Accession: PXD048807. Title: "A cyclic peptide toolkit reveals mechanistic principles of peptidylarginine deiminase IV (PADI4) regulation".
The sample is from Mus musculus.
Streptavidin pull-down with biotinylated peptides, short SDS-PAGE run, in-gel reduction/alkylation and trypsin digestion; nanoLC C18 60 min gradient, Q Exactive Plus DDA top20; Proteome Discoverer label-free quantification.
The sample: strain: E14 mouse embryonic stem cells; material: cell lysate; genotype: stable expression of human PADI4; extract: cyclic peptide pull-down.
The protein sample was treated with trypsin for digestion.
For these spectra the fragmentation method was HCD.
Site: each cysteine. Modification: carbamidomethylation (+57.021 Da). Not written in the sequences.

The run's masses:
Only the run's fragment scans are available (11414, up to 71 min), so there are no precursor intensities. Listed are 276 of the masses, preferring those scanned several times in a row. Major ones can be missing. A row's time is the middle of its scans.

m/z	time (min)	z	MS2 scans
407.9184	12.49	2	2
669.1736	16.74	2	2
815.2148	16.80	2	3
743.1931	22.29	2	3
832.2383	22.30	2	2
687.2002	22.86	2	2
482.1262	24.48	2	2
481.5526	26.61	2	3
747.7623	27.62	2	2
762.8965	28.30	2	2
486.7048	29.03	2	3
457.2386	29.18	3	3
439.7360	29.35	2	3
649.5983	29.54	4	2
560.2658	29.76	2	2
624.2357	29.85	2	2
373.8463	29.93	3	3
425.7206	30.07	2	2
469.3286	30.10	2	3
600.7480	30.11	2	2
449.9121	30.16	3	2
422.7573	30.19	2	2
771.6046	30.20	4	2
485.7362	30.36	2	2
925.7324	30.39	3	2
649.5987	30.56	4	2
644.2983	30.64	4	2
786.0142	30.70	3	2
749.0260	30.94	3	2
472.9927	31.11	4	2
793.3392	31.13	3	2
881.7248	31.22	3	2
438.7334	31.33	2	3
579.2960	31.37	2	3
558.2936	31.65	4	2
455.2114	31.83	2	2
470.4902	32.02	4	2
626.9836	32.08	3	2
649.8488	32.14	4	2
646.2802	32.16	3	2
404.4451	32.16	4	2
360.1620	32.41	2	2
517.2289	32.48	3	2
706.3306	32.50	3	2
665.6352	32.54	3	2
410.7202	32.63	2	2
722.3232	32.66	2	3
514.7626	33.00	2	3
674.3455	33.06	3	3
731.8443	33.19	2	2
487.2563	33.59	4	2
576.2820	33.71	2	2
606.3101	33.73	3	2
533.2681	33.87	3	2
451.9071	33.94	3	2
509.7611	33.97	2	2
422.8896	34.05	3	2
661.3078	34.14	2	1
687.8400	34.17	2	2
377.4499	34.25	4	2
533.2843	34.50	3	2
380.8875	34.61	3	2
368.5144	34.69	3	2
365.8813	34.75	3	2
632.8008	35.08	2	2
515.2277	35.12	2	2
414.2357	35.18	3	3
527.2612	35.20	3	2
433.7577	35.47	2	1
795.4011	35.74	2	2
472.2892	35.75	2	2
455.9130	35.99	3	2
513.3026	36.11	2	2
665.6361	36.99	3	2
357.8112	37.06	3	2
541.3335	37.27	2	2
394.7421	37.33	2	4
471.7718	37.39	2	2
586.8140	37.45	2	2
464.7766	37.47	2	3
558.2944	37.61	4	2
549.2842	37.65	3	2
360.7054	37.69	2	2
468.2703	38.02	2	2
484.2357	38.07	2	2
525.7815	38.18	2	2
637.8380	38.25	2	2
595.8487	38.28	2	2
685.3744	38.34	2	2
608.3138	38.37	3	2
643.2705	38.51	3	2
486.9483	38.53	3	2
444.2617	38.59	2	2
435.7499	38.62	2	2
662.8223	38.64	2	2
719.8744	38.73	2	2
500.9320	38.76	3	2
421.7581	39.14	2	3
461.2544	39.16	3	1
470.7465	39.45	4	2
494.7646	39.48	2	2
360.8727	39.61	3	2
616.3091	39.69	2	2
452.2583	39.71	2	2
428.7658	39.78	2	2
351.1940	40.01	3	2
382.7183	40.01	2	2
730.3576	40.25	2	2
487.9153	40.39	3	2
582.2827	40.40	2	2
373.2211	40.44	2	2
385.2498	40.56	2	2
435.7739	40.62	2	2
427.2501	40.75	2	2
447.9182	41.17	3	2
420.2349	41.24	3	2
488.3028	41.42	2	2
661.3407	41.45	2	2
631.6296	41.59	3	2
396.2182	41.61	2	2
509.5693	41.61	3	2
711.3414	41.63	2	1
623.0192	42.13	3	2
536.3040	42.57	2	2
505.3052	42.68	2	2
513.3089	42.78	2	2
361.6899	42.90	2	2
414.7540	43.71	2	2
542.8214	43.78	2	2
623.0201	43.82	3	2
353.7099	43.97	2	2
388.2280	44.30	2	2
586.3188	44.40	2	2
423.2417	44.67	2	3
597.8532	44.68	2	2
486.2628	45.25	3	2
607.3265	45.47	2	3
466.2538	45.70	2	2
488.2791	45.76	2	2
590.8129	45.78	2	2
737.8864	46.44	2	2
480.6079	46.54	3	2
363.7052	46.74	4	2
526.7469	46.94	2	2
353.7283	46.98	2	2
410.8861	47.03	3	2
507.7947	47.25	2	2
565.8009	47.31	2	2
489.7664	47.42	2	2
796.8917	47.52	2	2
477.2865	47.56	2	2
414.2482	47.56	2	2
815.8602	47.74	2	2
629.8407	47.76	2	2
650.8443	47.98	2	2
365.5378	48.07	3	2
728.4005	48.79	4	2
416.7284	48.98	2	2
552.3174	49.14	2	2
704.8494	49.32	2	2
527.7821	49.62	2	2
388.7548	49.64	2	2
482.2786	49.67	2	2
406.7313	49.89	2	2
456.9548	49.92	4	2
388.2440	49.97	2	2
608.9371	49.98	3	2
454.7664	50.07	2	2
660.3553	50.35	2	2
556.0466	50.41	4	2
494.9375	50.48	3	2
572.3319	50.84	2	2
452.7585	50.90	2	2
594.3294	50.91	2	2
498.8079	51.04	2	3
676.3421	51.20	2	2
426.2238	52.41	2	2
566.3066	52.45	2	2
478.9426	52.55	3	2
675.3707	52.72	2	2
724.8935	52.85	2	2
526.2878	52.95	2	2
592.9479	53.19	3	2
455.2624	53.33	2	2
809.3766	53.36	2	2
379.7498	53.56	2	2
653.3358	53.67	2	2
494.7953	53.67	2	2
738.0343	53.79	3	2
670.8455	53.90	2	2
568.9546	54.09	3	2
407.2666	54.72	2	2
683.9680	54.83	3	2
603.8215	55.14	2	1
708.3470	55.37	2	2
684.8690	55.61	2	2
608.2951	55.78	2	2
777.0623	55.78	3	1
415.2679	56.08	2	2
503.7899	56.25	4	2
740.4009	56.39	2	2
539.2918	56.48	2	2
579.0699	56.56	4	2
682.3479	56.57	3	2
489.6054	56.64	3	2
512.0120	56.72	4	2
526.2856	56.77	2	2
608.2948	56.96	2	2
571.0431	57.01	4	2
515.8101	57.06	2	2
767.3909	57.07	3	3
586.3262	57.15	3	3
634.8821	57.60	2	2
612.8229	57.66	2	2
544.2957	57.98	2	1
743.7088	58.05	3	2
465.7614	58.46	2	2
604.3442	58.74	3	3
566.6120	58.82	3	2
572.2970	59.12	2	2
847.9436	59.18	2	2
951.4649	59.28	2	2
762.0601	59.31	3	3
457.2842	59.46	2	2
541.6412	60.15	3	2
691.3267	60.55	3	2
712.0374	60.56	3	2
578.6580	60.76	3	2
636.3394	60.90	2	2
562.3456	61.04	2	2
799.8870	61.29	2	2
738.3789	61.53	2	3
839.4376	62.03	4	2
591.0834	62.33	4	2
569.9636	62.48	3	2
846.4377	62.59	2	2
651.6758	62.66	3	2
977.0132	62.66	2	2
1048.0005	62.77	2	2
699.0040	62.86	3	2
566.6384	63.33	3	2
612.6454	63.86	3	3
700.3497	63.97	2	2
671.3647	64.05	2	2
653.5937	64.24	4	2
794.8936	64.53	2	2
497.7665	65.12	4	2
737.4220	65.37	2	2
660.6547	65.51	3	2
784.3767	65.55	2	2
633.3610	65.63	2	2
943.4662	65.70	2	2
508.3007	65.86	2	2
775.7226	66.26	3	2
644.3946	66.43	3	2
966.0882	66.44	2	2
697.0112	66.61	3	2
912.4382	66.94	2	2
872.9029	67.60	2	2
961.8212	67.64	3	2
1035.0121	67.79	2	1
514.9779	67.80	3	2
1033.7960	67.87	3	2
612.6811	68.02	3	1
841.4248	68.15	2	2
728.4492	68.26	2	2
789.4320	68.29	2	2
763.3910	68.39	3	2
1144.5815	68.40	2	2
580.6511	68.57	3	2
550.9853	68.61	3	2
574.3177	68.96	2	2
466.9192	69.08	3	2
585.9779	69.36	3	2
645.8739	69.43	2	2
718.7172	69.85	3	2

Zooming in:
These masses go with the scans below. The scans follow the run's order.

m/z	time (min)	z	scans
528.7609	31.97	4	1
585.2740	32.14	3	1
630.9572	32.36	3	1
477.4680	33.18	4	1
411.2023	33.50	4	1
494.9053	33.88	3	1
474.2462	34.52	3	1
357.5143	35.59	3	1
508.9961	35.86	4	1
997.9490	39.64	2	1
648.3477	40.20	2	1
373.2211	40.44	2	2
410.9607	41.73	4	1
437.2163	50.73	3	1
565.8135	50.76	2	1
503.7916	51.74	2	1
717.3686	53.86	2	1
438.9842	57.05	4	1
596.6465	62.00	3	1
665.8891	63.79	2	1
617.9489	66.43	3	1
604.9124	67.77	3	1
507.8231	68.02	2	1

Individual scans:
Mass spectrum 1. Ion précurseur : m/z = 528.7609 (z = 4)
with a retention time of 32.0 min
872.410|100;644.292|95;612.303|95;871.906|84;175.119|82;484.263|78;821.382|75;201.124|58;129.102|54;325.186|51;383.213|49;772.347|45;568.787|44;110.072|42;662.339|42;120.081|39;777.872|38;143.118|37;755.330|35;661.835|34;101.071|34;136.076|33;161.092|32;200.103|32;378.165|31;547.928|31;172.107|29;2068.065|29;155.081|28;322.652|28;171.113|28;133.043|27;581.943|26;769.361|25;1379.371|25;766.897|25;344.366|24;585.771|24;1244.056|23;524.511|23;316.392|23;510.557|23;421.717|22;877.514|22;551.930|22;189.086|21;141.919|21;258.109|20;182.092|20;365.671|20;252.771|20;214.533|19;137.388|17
Peptide: QAAVTSVERPDSVQCTAHR 0.99
Ion assignments:
y1: 175.119
y3: 383.213
y4: 484.263
y5: 644.292
y5^2: 322.652
y6: 772.347
y10^2: 585.771
y13^2: 777.872
y14^2: 821.382
y14^3: 547.928
y15^2: 871.906
b2: 200.103
y6-17: 755.330
y6-17^2: 378.165
b2-18: 182.092
b8-17: 769.361
b11-18^2: 568.787
b12-18^2: 612.303
b13-18^2: 661.835
b13-17^2: 662.339
a1: 101.071
a2: 172.107
precursor-17^4: 524.511
internal-AV-28: 143.118
internal-TS-28: 161.092
internal-AV: 171.113
internal-TS: 189.086
internal-VT: 201.124
imm H: 110.072
imm C(cam): 133.043
y15^2 iso1: 872.410

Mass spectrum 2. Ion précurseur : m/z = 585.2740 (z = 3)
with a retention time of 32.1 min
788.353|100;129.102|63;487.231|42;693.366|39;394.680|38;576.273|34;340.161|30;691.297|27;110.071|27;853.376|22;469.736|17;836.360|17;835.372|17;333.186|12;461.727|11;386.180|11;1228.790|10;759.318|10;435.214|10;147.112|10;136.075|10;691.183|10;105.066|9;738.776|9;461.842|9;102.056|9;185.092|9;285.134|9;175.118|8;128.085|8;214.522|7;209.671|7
Peptide: SQGLHENSIPDNETGR 0.90
Ion assignments:
y1: 175.118
y3: 333.186
y5: 576.273
y6: 691.297
y7: 788.353
y7^2: 394.680
b8: 853.376
b8-18: 835.372
b8-17: 836.360
imm E: 102.056
imm H: 110.071

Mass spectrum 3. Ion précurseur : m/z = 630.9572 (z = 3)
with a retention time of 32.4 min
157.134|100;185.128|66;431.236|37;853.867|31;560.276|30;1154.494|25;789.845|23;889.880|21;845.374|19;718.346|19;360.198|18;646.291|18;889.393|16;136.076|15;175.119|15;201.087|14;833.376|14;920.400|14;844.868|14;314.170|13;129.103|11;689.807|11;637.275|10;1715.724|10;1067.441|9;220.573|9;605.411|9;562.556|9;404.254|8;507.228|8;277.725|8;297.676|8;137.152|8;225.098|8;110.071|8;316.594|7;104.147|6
Peptide: LAEAQSHSFSDSAEAGQR 0.99
Ion assignments:
y1: 175.119
y3: 360.198
y4: 431.236
y5: 560.276
y7: 718.346
y8: 833.376
y9: 920.400
y11: 1154.494
y12^2: 646.291
y13^2: 689.807
y16^2: 853.867
y17^2: 889.393
b2: 185.128
b3: 314.170
y12-18^2: 637.275
y16-18^2: 844.868
y16-17^2: 845.374
a2: 157.134
internal-AE: 201.087
internal-SH: 225.098
imm H: 110.071

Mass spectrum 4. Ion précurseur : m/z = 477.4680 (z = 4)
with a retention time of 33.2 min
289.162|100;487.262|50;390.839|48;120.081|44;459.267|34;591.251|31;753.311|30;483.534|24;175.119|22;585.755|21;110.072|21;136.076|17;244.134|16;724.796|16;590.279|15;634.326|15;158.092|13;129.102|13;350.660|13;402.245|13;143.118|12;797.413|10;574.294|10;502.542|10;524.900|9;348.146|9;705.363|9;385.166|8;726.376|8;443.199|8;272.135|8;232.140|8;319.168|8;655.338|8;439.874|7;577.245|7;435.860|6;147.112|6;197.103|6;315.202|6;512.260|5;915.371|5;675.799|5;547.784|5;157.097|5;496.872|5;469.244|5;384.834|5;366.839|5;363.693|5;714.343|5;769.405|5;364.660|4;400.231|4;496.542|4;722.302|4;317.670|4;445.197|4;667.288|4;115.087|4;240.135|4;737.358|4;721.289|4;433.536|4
Peptide: GRFDDHGRNDYDGIGGR 0.99
Ion assignments:
y1: 175.119
y2: 232.140
y3: 289.162
y4: 402.245
y5: 459.267
y6: 574.294
y7: 737.358
y11^2: 590.279
b5: 591.251
b6^2: 364.660
b10^2: 585.755
b10^3: 390.839
b11^2: 667.288
b11^3: 445.197
b12^2: 724.796
b12^3: 483.534
b13^2: 753.311
b13^3: 502.542
y1-17: 158.092
y3-17: 272.135
b2-17: 197.103
b10-17^2: 577.245
internal-GRND: 443.199
imm H: 110.072
imm F: 120.081
imm Y: 136.076

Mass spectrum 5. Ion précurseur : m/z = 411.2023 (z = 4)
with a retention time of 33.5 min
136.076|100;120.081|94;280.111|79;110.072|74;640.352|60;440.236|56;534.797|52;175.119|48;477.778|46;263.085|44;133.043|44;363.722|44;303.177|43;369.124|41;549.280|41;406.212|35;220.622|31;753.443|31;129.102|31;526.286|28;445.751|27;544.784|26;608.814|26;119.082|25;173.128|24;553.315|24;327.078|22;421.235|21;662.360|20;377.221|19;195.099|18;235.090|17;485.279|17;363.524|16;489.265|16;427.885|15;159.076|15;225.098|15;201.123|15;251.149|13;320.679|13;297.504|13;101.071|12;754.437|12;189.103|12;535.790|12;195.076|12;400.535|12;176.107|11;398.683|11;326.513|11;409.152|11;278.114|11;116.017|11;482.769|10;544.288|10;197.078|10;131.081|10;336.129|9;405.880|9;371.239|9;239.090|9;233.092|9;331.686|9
Peptide: CFTQQSHLSIHQR 0.99
Ion assignments:
y1: 175.119
y2: 303.177
y3: 440.236
y3^2: 220.622
y4: 553.315
y5: 640.352
y5^2: 320.679
y6: 753.443
y6^2: 377.221
y7^2: 445.751
y7^3: 297.504
y8^2: 489.265
y8^3: 326.513
b3: 409.152
y9-18^2: 544.288
y9-17^2: 544.784
y10-17^2: 608.814
a1: 133.043
a2: 280.111
internal-LS-28: 173.128
internal-LS: 201.123
internal-SH: 225.098
internal-HL: 251.149
imm Q: 101.071
imm H: 110.072
imm F: 120.081

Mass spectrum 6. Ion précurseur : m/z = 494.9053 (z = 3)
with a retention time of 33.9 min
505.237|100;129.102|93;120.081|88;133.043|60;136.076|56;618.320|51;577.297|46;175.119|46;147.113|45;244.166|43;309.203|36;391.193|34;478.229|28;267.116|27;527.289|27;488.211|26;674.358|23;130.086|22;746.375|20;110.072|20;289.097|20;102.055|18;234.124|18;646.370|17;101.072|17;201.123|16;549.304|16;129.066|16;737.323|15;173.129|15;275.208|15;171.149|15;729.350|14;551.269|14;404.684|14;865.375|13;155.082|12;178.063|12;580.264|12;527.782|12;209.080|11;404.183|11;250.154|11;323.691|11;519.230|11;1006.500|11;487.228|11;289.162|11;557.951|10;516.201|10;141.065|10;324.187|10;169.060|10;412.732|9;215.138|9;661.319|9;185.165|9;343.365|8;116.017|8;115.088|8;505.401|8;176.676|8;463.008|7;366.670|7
Peptide: KYDAVCQINSER 0.99
Ion assignments:
y1: 175.119
y3: 391.193
y4: 505.237
y5: 618.320
y6: 746.375
b4: 478.229
b5: 577.297
b6: 737.323
y4-18: 487.228
y4-17: 488.211
y6-17: 729.350
a5: 549.304
imm Q: 101.072
imm E: 102.055
imm C(cam): 133.043
imm Y: 136.076

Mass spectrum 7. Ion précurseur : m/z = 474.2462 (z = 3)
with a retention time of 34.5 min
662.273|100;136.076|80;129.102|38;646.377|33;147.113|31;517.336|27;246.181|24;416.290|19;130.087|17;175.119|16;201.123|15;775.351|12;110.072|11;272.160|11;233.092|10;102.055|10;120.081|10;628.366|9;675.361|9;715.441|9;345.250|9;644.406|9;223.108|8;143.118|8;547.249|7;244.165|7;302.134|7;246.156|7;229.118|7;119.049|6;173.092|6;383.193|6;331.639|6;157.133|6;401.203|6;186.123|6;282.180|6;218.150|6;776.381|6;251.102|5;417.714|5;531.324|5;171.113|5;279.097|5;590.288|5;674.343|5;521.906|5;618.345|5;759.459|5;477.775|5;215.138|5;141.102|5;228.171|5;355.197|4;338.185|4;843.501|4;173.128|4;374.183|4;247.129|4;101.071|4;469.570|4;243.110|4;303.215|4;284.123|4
Peptide: TRDSSDIETAVVK 0.99
Ion assignments:
y1: 147.113
y2: 246.181
y3: 345.250
y3^2: 173.128
y4: 416.290
y5: 517.336
y6: 646.377
y7: 759.459
b5: 547.249
b6: 662.273
b6^2: 331.639
b7: 775.351
y1-18: 129.102
y1-17: 130.087
y2-18: 228.171
y6-18: 628.366
internal-AV-28: 143.118
internal-AV: 171.113
internal-TA: 173.092
internal-DI-28: 201.123
internal-DI: 229.118
internal-TAV: 272.160
internal-ETA-18: 284.123
internal-ETA: 302.134
internal-ETAV: 401.203
imm E: 102.055

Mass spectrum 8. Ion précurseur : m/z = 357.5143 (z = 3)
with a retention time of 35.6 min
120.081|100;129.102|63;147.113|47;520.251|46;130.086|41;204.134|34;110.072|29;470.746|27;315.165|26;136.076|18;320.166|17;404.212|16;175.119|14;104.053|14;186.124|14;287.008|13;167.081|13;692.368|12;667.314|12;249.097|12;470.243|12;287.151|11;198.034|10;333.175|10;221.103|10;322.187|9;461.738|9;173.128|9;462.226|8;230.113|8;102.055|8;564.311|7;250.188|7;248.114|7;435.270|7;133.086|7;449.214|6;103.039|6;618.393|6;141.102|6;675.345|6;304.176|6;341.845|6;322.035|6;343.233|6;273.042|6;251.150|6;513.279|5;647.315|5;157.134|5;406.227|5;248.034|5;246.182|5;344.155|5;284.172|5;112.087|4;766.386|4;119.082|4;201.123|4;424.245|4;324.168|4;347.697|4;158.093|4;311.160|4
Peptide: FRTDFAEGK 0.99
Ion assignments:
y1: 147.113
y2: 204.134
y3: 333.175
y4: 404.212
y8^2: 462.226
b2: 304.176
b4: 520.251
b5: 667.314
y1-18: 129.102
y1-17: 130.086
y2-18: 186.124
y3-18: 315.165
b2-17: 287.151
imm E: 102.055
imm R-17: 112.087
imm F: 120.081

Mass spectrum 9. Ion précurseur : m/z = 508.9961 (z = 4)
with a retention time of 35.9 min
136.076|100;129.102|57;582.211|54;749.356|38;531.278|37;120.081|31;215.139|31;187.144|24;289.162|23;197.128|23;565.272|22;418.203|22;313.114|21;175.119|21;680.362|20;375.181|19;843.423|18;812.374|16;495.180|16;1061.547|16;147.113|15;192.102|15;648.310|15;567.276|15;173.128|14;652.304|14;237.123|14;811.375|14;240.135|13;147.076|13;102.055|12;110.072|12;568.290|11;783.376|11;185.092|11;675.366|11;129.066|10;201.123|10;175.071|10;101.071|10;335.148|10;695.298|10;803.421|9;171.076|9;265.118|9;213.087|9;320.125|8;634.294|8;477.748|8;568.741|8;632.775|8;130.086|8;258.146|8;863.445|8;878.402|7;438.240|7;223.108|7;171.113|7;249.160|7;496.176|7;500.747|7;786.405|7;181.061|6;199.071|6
Peptide: QSDPDKNLEKEPSFENR 0.99
Ion assignments:
y1: 175.119
y2: 289.162
y3: 418.203
y4: 565.272
y5: 652.304
y6: 749.356
y6^2: 375.181
y7: 878.402
y14^3: 568.290
y5-18: 634.294
b2-17: 199.071
b3-18: 313.114
a1: 101.071
imm E: 102.055
imm F: 120.081

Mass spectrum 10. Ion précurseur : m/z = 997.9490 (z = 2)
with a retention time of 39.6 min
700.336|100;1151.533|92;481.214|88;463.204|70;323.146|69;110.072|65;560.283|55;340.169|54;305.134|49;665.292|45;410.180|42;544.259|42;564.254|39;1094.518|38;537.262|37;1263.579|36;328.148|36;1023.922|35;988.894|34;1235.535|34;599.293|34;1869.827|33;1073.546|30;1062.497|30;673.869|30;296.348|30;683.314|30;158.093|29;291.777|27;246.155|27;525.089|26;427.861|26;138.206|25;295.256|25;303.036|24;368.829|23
Peptide: no peptide assigned

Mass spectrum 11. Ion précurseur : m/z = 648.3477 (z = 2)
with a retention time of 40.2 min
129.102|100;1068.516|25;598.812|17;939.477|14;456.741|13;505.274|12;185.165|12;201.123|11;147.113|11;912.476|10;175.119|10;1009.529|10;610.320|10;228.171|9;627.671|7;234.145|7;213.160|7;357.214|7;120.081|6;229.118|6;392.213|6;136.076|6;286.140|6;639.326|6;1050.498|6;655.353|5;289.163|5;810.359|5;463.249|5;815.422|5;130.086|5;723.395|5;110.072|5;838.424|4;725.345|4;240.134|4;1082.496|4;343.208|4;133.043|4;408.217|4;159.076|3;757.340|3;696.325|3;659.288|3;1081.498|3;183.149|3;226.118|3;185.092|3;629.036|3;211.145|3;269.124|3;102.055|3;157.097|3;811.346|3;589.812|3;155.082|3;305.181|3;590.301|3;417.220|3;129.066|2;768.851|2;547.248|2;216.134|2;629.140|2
Peptide: VKETDIFASASK 0.99
Ion assignments:
y1: 147.113
y2: 234.145
y3: 305.181
y4: 392.213
y5: 463.249
y6: 610.320
y7: 723.395
y8: 838.424
y9: 939.477
y10: 1068.516
y11^2: 598.812
b2: 228.171
b3: 357.214
b7^2: 417.220
y1-18: 129.102
y1-17: 130.086
y2-18: 216.134
y10-18: 1050.498
y11-18^2: 589.812
y11-17^2: 590.301
b2-17: 211.145
b7-18: 815.422
b7-18^2: 408.217
imm E: 102.055
imm F: 120.081

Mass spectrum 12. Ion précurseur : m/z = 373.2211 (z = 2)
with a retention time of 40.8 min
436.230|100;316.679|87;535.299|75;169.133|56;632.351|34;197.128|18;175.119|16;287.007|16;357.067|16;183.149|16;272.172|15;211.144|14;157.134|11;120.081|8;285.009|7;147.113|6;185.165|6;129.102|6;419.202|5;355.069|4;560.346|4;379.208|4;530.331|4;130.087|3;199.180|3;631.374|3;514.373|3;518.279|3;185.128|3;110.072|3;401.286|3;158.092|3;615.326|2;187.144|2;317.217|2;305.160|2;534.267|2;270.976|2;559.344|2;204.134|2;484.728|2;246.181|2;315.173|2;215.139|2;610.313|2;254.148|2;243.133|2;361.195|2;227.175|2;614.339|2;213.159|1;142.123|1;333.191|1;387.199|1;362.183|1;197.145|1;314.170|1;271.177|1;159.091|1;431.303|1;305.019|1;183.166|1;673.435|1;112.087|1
Peptide: LPVGGFR 0.99
Ion assignments:
y1: 175.119
y3: 379.208
y4: 436.230
y5: 535.299
y6: 632.351
y6^2: 316.679
b2: 211.144
y1-17: 158.092
y2-17: 305.160
y3-17: 362.183
y4-17: 419.202
y6-17: 615.326
a2: 183.149
internal-PV-28: 169.133
internal-PV: 197.128
internal-PVG: 254.148
imm R-17: 112.087
imm F: 120.081

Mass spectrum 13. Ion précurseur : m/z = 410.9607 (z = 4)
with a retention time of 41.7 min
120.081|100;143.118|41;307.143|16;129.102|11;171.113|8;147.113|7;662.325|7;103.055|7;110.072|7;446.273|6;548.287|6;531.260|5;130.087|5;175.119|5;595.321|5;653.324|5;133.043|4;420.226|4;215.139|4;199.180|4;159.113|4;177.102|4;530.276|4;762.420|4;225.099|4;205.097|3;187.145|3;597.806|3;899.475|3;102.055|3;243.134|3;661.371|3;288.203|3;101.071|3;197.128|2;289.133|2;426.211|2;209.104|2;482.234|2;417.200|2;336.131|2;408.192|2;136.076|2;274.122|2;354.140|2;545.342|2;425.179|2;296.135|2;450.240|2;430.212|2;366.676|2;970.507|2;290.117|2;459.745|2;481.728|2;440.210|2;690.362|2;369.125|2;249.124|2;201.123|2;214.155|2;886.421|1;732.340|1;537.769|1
Peptide: FGLESHAHTIQICK 0.99
Ion assignments:
y1: 147.113
y2: 307.143
y3: 420.226
y4: 548.287
y5: 661.371
y6: 762.420
y7: 899.475
y7^2: 450.240
y8: 970.507
y10^2: 597.806
y11^2: 662.325
b2: 205.097
b8^2: 440.210
y1-18: 129.102
y1-17: 130.087
y2-18: 289.133
y2-17: 290.117
y4-18: 530.276
y4-17: 531.260
y11-18^2: 653.324
b9-18^2: 481.728
a2: 177.102
internal-GL-28: 143.118
internal-GL: 171.113
internal-TI-28: 187.145
internal-TI-18: 197.128
internal-HA: 209.104
internal-TI: 215.139
internal-SH: 225.099
internal-LE: 243.134
internal-IC: 274.122
internal-SHA: 296.135
internal-ESH-18: 336.131
internal-ESH: 354.140
internal-ESHA: 425.179
imm Q: 101.071
imm E: 102.055
imm H: 110.072
imm F: 120.081
imm C(cam): 133.043

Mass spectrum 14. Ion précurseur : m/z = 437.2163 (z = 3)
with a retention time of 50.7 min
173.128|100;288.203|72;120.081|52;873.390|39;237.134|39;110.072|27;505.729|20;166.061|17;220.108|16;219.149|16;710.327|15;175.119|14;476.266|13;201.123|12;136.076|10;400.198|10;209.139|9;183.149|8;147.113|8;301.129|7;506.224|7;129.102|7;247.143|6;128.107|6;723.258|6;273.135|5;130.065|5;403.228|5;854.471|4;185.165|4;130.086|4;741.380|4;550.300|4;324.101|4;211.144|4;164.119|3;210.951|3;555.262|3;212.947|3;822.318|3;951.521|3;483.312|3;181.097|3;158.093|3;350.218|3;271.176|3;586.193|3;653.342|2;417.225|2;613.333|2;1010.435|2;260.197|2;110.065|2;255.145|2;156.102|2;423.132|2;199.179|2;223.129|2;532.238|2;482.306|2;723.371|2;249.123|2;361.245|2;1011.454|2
Peptide: SLVHYCFDLR 0.99
Ion assignments:
y1: 175.119
y2: 288.203
y3: 403.228
y4: 550.300
y5: 710.327
y6: 873.390
y7^2: 505.729
y8^2: 555.262
b2: 201.123
y1-17: 158.093
y2-17: 271.176
a2: 173.128
internal-VH-28: 209.139
internal-VH: 237.134
internal-HY-28: 273.135
internal-HY: 301.129
internal-YC: 324.101
internal-LVH: 350.218
internal-VHY: 400.198
internal-CFD: 423.132
internal-YCFD: 586.193
imm H: 110.072
imm F: 120.081
imm Y: 136.076

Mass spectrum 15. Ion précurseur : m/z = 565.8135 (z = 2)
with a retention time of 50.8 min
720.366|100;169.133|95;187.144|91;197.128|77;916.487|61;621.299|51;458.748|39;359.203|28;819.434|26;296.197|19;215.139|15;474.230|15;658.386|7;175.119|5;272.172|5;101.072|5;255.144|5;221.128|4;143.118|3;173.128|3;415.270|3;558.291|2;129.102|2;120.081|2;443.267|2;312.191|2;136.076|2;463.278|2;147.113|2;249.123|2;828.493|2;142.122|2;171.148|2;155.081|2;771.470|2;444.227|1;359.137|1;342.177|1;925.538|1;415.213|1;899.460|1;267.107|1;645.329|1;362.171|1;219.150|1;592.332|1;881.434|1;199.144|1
Peptide: TLPVVFDSPR 0.99
Ion assignments:
y1: 175.119
y2: 272.172
y3: 359.203
y4: 474.230
y5: 621.299
y6: 720.366
y7: 819.434
y8: 916.487
y8^2: 458.748
b2: 215.139
b3: 312.191
y2-17: 255.144
y3-17: 342.177
y8-17: 899.460
b2-18: 197.128
a2: 187.144
internal-VV-28: 171.148
internal-VV: 199.144
internal-PVV: 296.197
internal-VFD: 362.171
internal-PVVF: 443.267
internal-PVVFD: 558.291
imm F: 120.081

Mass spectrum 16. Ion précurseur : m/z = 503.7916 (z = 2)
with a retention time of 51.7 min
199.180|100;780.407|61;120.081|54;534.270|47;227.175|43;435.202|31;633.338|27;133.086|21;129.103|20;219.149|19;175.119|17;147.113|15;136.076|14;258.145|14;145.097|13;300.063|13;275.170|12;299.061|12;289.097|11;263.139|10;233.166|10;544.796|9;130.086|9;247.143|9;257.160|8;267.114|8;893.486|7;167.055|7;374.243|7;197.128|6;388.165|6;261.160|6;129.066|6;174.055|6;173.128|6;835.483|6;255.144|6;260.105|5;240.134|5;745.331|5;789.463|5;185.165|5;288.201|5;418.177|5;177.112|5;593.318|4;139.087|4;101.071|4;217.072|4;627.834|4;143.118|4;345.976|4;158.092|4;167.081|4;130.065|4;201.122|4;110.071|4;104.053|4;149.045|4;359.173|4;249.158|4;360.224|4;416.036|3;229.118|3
Peptide: LLFVVCQK 0.99
Ion assignments:
y1: 147.113
y2: 275.170
y3: 435.202
y4: 534.270
y5: 633.338
y6: 780.407
y7: 893.486
b2: 227.175
b3: 374.243
y1-18: 129.103
y1-17: 130.086
y2-18: 257.160
y2-17: 258.145
y3-17: 418.177
a2: 199.180
internal-FV-28: 219.149
internal-LF-28: 233.166
internal-FV: 247.143
internal-VC: 260.105
internal-LF: 261.160
internal-CQ: 289.097
internal-VVC: 359.173
internal-VCQ: 388.165
imm Q: 101.071
imm F: 120.081

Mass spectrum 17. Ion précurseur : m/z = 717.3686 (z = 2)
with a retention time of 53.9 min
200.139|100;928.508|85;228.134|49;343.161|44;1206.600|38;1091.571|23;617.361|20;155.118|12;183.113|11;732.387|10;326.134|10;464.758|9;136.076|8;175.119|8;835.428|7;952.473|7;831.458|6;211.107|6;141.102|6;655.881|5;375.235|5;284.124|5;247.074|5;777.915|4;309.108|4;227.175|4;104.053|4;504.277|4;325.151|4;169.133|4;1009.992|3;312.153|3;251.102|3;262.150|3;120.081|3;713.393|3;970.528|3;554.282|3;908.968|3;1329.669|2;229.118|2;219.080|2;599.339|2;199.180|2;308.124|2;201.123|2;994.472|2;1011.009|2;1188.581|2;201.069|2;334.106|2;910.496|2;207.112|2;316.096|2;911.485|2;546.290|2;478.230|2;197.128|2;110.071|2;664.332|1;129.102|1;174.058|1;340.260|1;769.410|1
Peptide: NIDYPVDLEISR 0.99
Ion assignments:
y1: 175.119
y2: 262.150
y3: 375.235
y4: 504.277
y5: 617.361
y6: 732.387
y7: 831.458
y8: 928.508
y8^2: 464.758
y9: 1091.571
y9^2: 546.290
y10: 1206.600
b2: 228.134
b3: 343.161
y8-18: 910.496
y8-17: 911.485
y10-18: 1188.581
b2-17: 211.107
b3-18: 325.151
b3-17: 326.134
a2: 200.139
internal-PV-28: 169.133
internal-IS-18: 183.113
internal-PV: 197.128
internal-IS: 201.123
internal-ID: 229.118
internal-PVD: 312.153
internal-PVDLE: 554.282
imm Y: 136.076

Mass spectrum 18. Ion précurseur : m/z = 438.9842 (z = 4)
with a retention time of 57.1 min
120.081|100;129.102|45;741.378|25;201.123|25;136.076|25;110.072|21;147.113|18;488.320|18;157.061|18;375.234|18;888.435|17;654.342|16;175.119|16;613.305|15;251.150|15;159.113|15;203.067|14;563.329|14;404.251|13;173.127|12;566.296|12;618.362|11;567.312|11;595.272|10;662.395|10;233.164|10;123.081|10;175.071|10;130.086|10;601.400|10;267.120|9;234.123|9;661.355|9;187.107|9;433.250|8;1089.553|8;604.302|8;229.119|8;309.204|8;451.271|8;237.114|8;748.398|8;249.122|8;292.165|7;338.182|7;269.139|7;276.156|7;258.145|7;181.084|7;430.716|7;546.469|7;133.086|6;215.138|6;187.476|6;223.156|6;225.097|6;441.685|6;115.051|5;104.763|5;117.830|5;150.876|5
Peptide: VSDILHSIFSSYKEK 0.99
Ion assignments:
y1: 147.113
y2: 276.156
y3: 404.251
y4: 567.312
y5: 654.342
y6: 741.378
y7: 888.435
y10^2: 613.305
b2: 187.107
b8^2: 433.250
y1-18: 129.102
y1-17: 130.086
y2-18: 258.145
y10-18^2: 604.302
y11-17^2: 661.355
a2: 159.113
internal-SS-18: 157.061
internal-SI-28: 173.127
internal-SS: 175.071
internal-SI: 201.123
internal-SD: 203.067
internal-LH-28: 223.156
internal-HS: 225.097
internal-DI: 229.119
internal-LH: 251.150
internal-YK: 292.165
internal-LHS: 338.182
imm H: 110.072
imm F: 120.081
imm Y: 136.076

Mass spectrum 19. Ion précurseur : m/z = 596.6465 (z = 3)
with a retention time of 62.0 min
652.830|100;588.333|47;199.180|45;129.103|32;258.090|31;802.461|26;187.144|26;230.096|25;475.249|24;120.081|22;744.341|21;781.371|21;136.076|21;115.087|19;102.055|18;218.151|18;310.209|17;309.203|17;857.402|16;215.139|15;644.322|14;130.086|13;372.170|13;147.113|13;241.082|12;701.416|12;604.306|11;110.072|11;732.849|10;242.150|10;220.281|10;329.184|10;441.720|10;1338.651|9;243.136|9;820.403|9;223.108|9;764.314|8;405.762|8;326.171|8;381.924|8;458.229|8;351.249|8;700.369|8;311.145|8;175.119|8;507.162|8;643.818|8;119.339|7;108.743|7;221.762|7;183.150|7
Peptide: DEKIEELETLLQEAK 0.99
Ion assignments:
y1: 147.113
y2: 218.151
y4: 475.249
y5: 588.333
y6: 701.416
y7: 802.461
b6: 744.341
y1-18: 129.103
y1-17: 130.086
y3-18: 329.184
y4-17: 458.229
imm E: 102.055

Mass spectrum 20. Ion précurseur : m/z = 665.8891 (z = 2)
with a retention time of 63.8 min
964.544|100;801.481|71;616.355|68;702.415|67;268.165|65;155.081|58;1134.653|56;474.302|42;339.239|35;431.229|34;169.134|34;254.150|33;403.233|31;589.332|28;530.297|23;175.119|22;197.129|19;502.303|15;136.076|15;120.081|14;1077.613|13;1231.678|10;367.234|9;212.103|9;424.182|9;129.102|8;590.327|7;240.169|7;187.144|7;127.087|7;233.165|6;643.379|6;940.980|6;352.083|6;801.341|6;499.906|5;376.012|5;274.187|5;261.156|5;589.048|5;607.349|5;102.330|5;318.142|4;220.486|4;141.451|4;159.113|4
Peptide: VPGLYVIDSIVR 0.99
Ion assignments:
y1: 175.119
y2: 274.187
y4: 474.302
y5: 589.332
y6: 702.415
y7: 801.481
y8: 964.544
y10: 1134.653
y11^2: 616.355
b2: 197.129
b3: 254.150
b4: 367.234
b5: 530.297
y11-18^2: 607.349
a2: 169.134
a4: 339.239
a5: 502.303
internal-PG-28: 127.087
internal-PG: 155.081
internal-PGL: 268.165
internal-PGLY: 431.229
internal-PGLYVI: 643.379
imm Y: 136.076

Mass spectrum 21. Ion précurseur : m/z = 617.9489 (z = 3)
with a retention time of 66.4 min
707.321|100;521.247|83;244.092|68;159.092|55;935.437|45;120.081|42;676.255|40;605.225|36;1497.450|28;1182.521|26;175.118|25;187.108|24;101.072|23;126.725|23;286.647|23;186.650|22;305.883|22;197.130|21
Peptide: MTDQEAIQDLWQW[+31.9898]R 0.40
Ion assignments:
y1: 175.118
y3: 521.247
y4: 707.321
y6: 935.437
b5: 605.225
b6: 676.255
internal-DQ: 244.092
imm Q: 101.072
imm W: 159.092

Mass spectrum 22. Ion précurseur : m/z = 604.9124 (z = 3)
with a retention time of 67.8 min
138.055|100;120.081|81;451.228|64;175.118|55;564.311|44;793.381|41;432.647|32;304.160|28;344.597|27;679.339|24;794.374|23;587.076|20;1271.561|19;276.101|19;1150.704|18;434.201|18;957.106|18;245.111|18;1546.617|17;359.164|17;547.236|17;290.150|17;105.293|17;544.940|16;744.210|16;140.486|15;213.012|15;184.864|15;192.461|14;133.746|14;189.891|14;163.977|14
Peptide: unidentified

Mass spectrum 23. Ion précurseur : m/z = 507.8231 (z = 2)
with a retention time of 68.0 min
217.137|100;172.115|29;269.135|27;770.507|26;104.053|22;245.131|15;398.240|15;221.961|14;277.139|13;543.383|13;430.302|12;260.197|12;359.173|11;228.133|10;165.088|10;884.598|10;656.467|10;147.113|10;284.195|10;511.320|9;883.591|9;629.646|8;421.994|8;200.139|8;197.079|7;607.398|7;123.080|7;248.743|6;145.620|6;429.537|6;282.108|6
Peptide: MLNLLGILK 0.99
Ion assignments:
y1: 147.113
y2: 260.197
y4: 430.302
y5: 543.383
y6: 656.467
y7: 770.507
y8: 883.591
b2: 245.131
b3: 359.173
a2: 217.137
internal-LN-28: 200.139
internal-LN: 228.133
internal-LLG: 284.195
internal-NLLG: 398.240
imm M: 104.053

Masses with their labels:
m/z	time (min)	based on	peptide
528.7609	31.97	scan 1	QAAVTSVERPDSVQCTAHR
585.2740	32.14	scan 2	SQGLHENSIPDNETGR
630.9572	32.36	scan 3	LAEAQSHSFSDSAEAGQR
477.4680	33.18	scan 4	GRFDDHGRNDYDGIGGR
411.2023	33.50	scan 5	CFTQQSHLSIHQR
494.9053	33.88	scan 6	KYDAVCQINSER
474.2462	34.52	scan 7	TRDSSDIETAVVK
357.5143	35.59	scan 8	FRTDFAEGK
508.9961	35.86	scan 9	QSDPDKNLEKEPSFENR
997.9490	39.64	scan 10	unknown
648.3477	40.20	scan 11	VKETDIFASASK
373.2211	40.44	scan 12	LPVGGFR
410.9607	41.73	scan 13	FGLESHAHTIQICK
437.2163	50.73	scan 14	SLVHYCFDLR
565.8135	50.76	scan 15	TLPVVFDSPR
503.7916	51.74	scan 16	LLFVVCQK
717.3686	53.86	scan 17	NIDYPVDLEISR
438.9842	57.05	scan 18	VSDILHSIFSSYKEK
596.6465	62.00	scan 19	DEKIEELETLLQEAK
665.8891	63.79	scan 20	VPGLYVIDSIVR
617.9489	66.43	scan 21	MTDQEAIQDLWQW[+31.9898]R (only a guess)
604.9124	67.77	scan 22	unknown
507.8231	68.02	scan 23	MLNLLGILK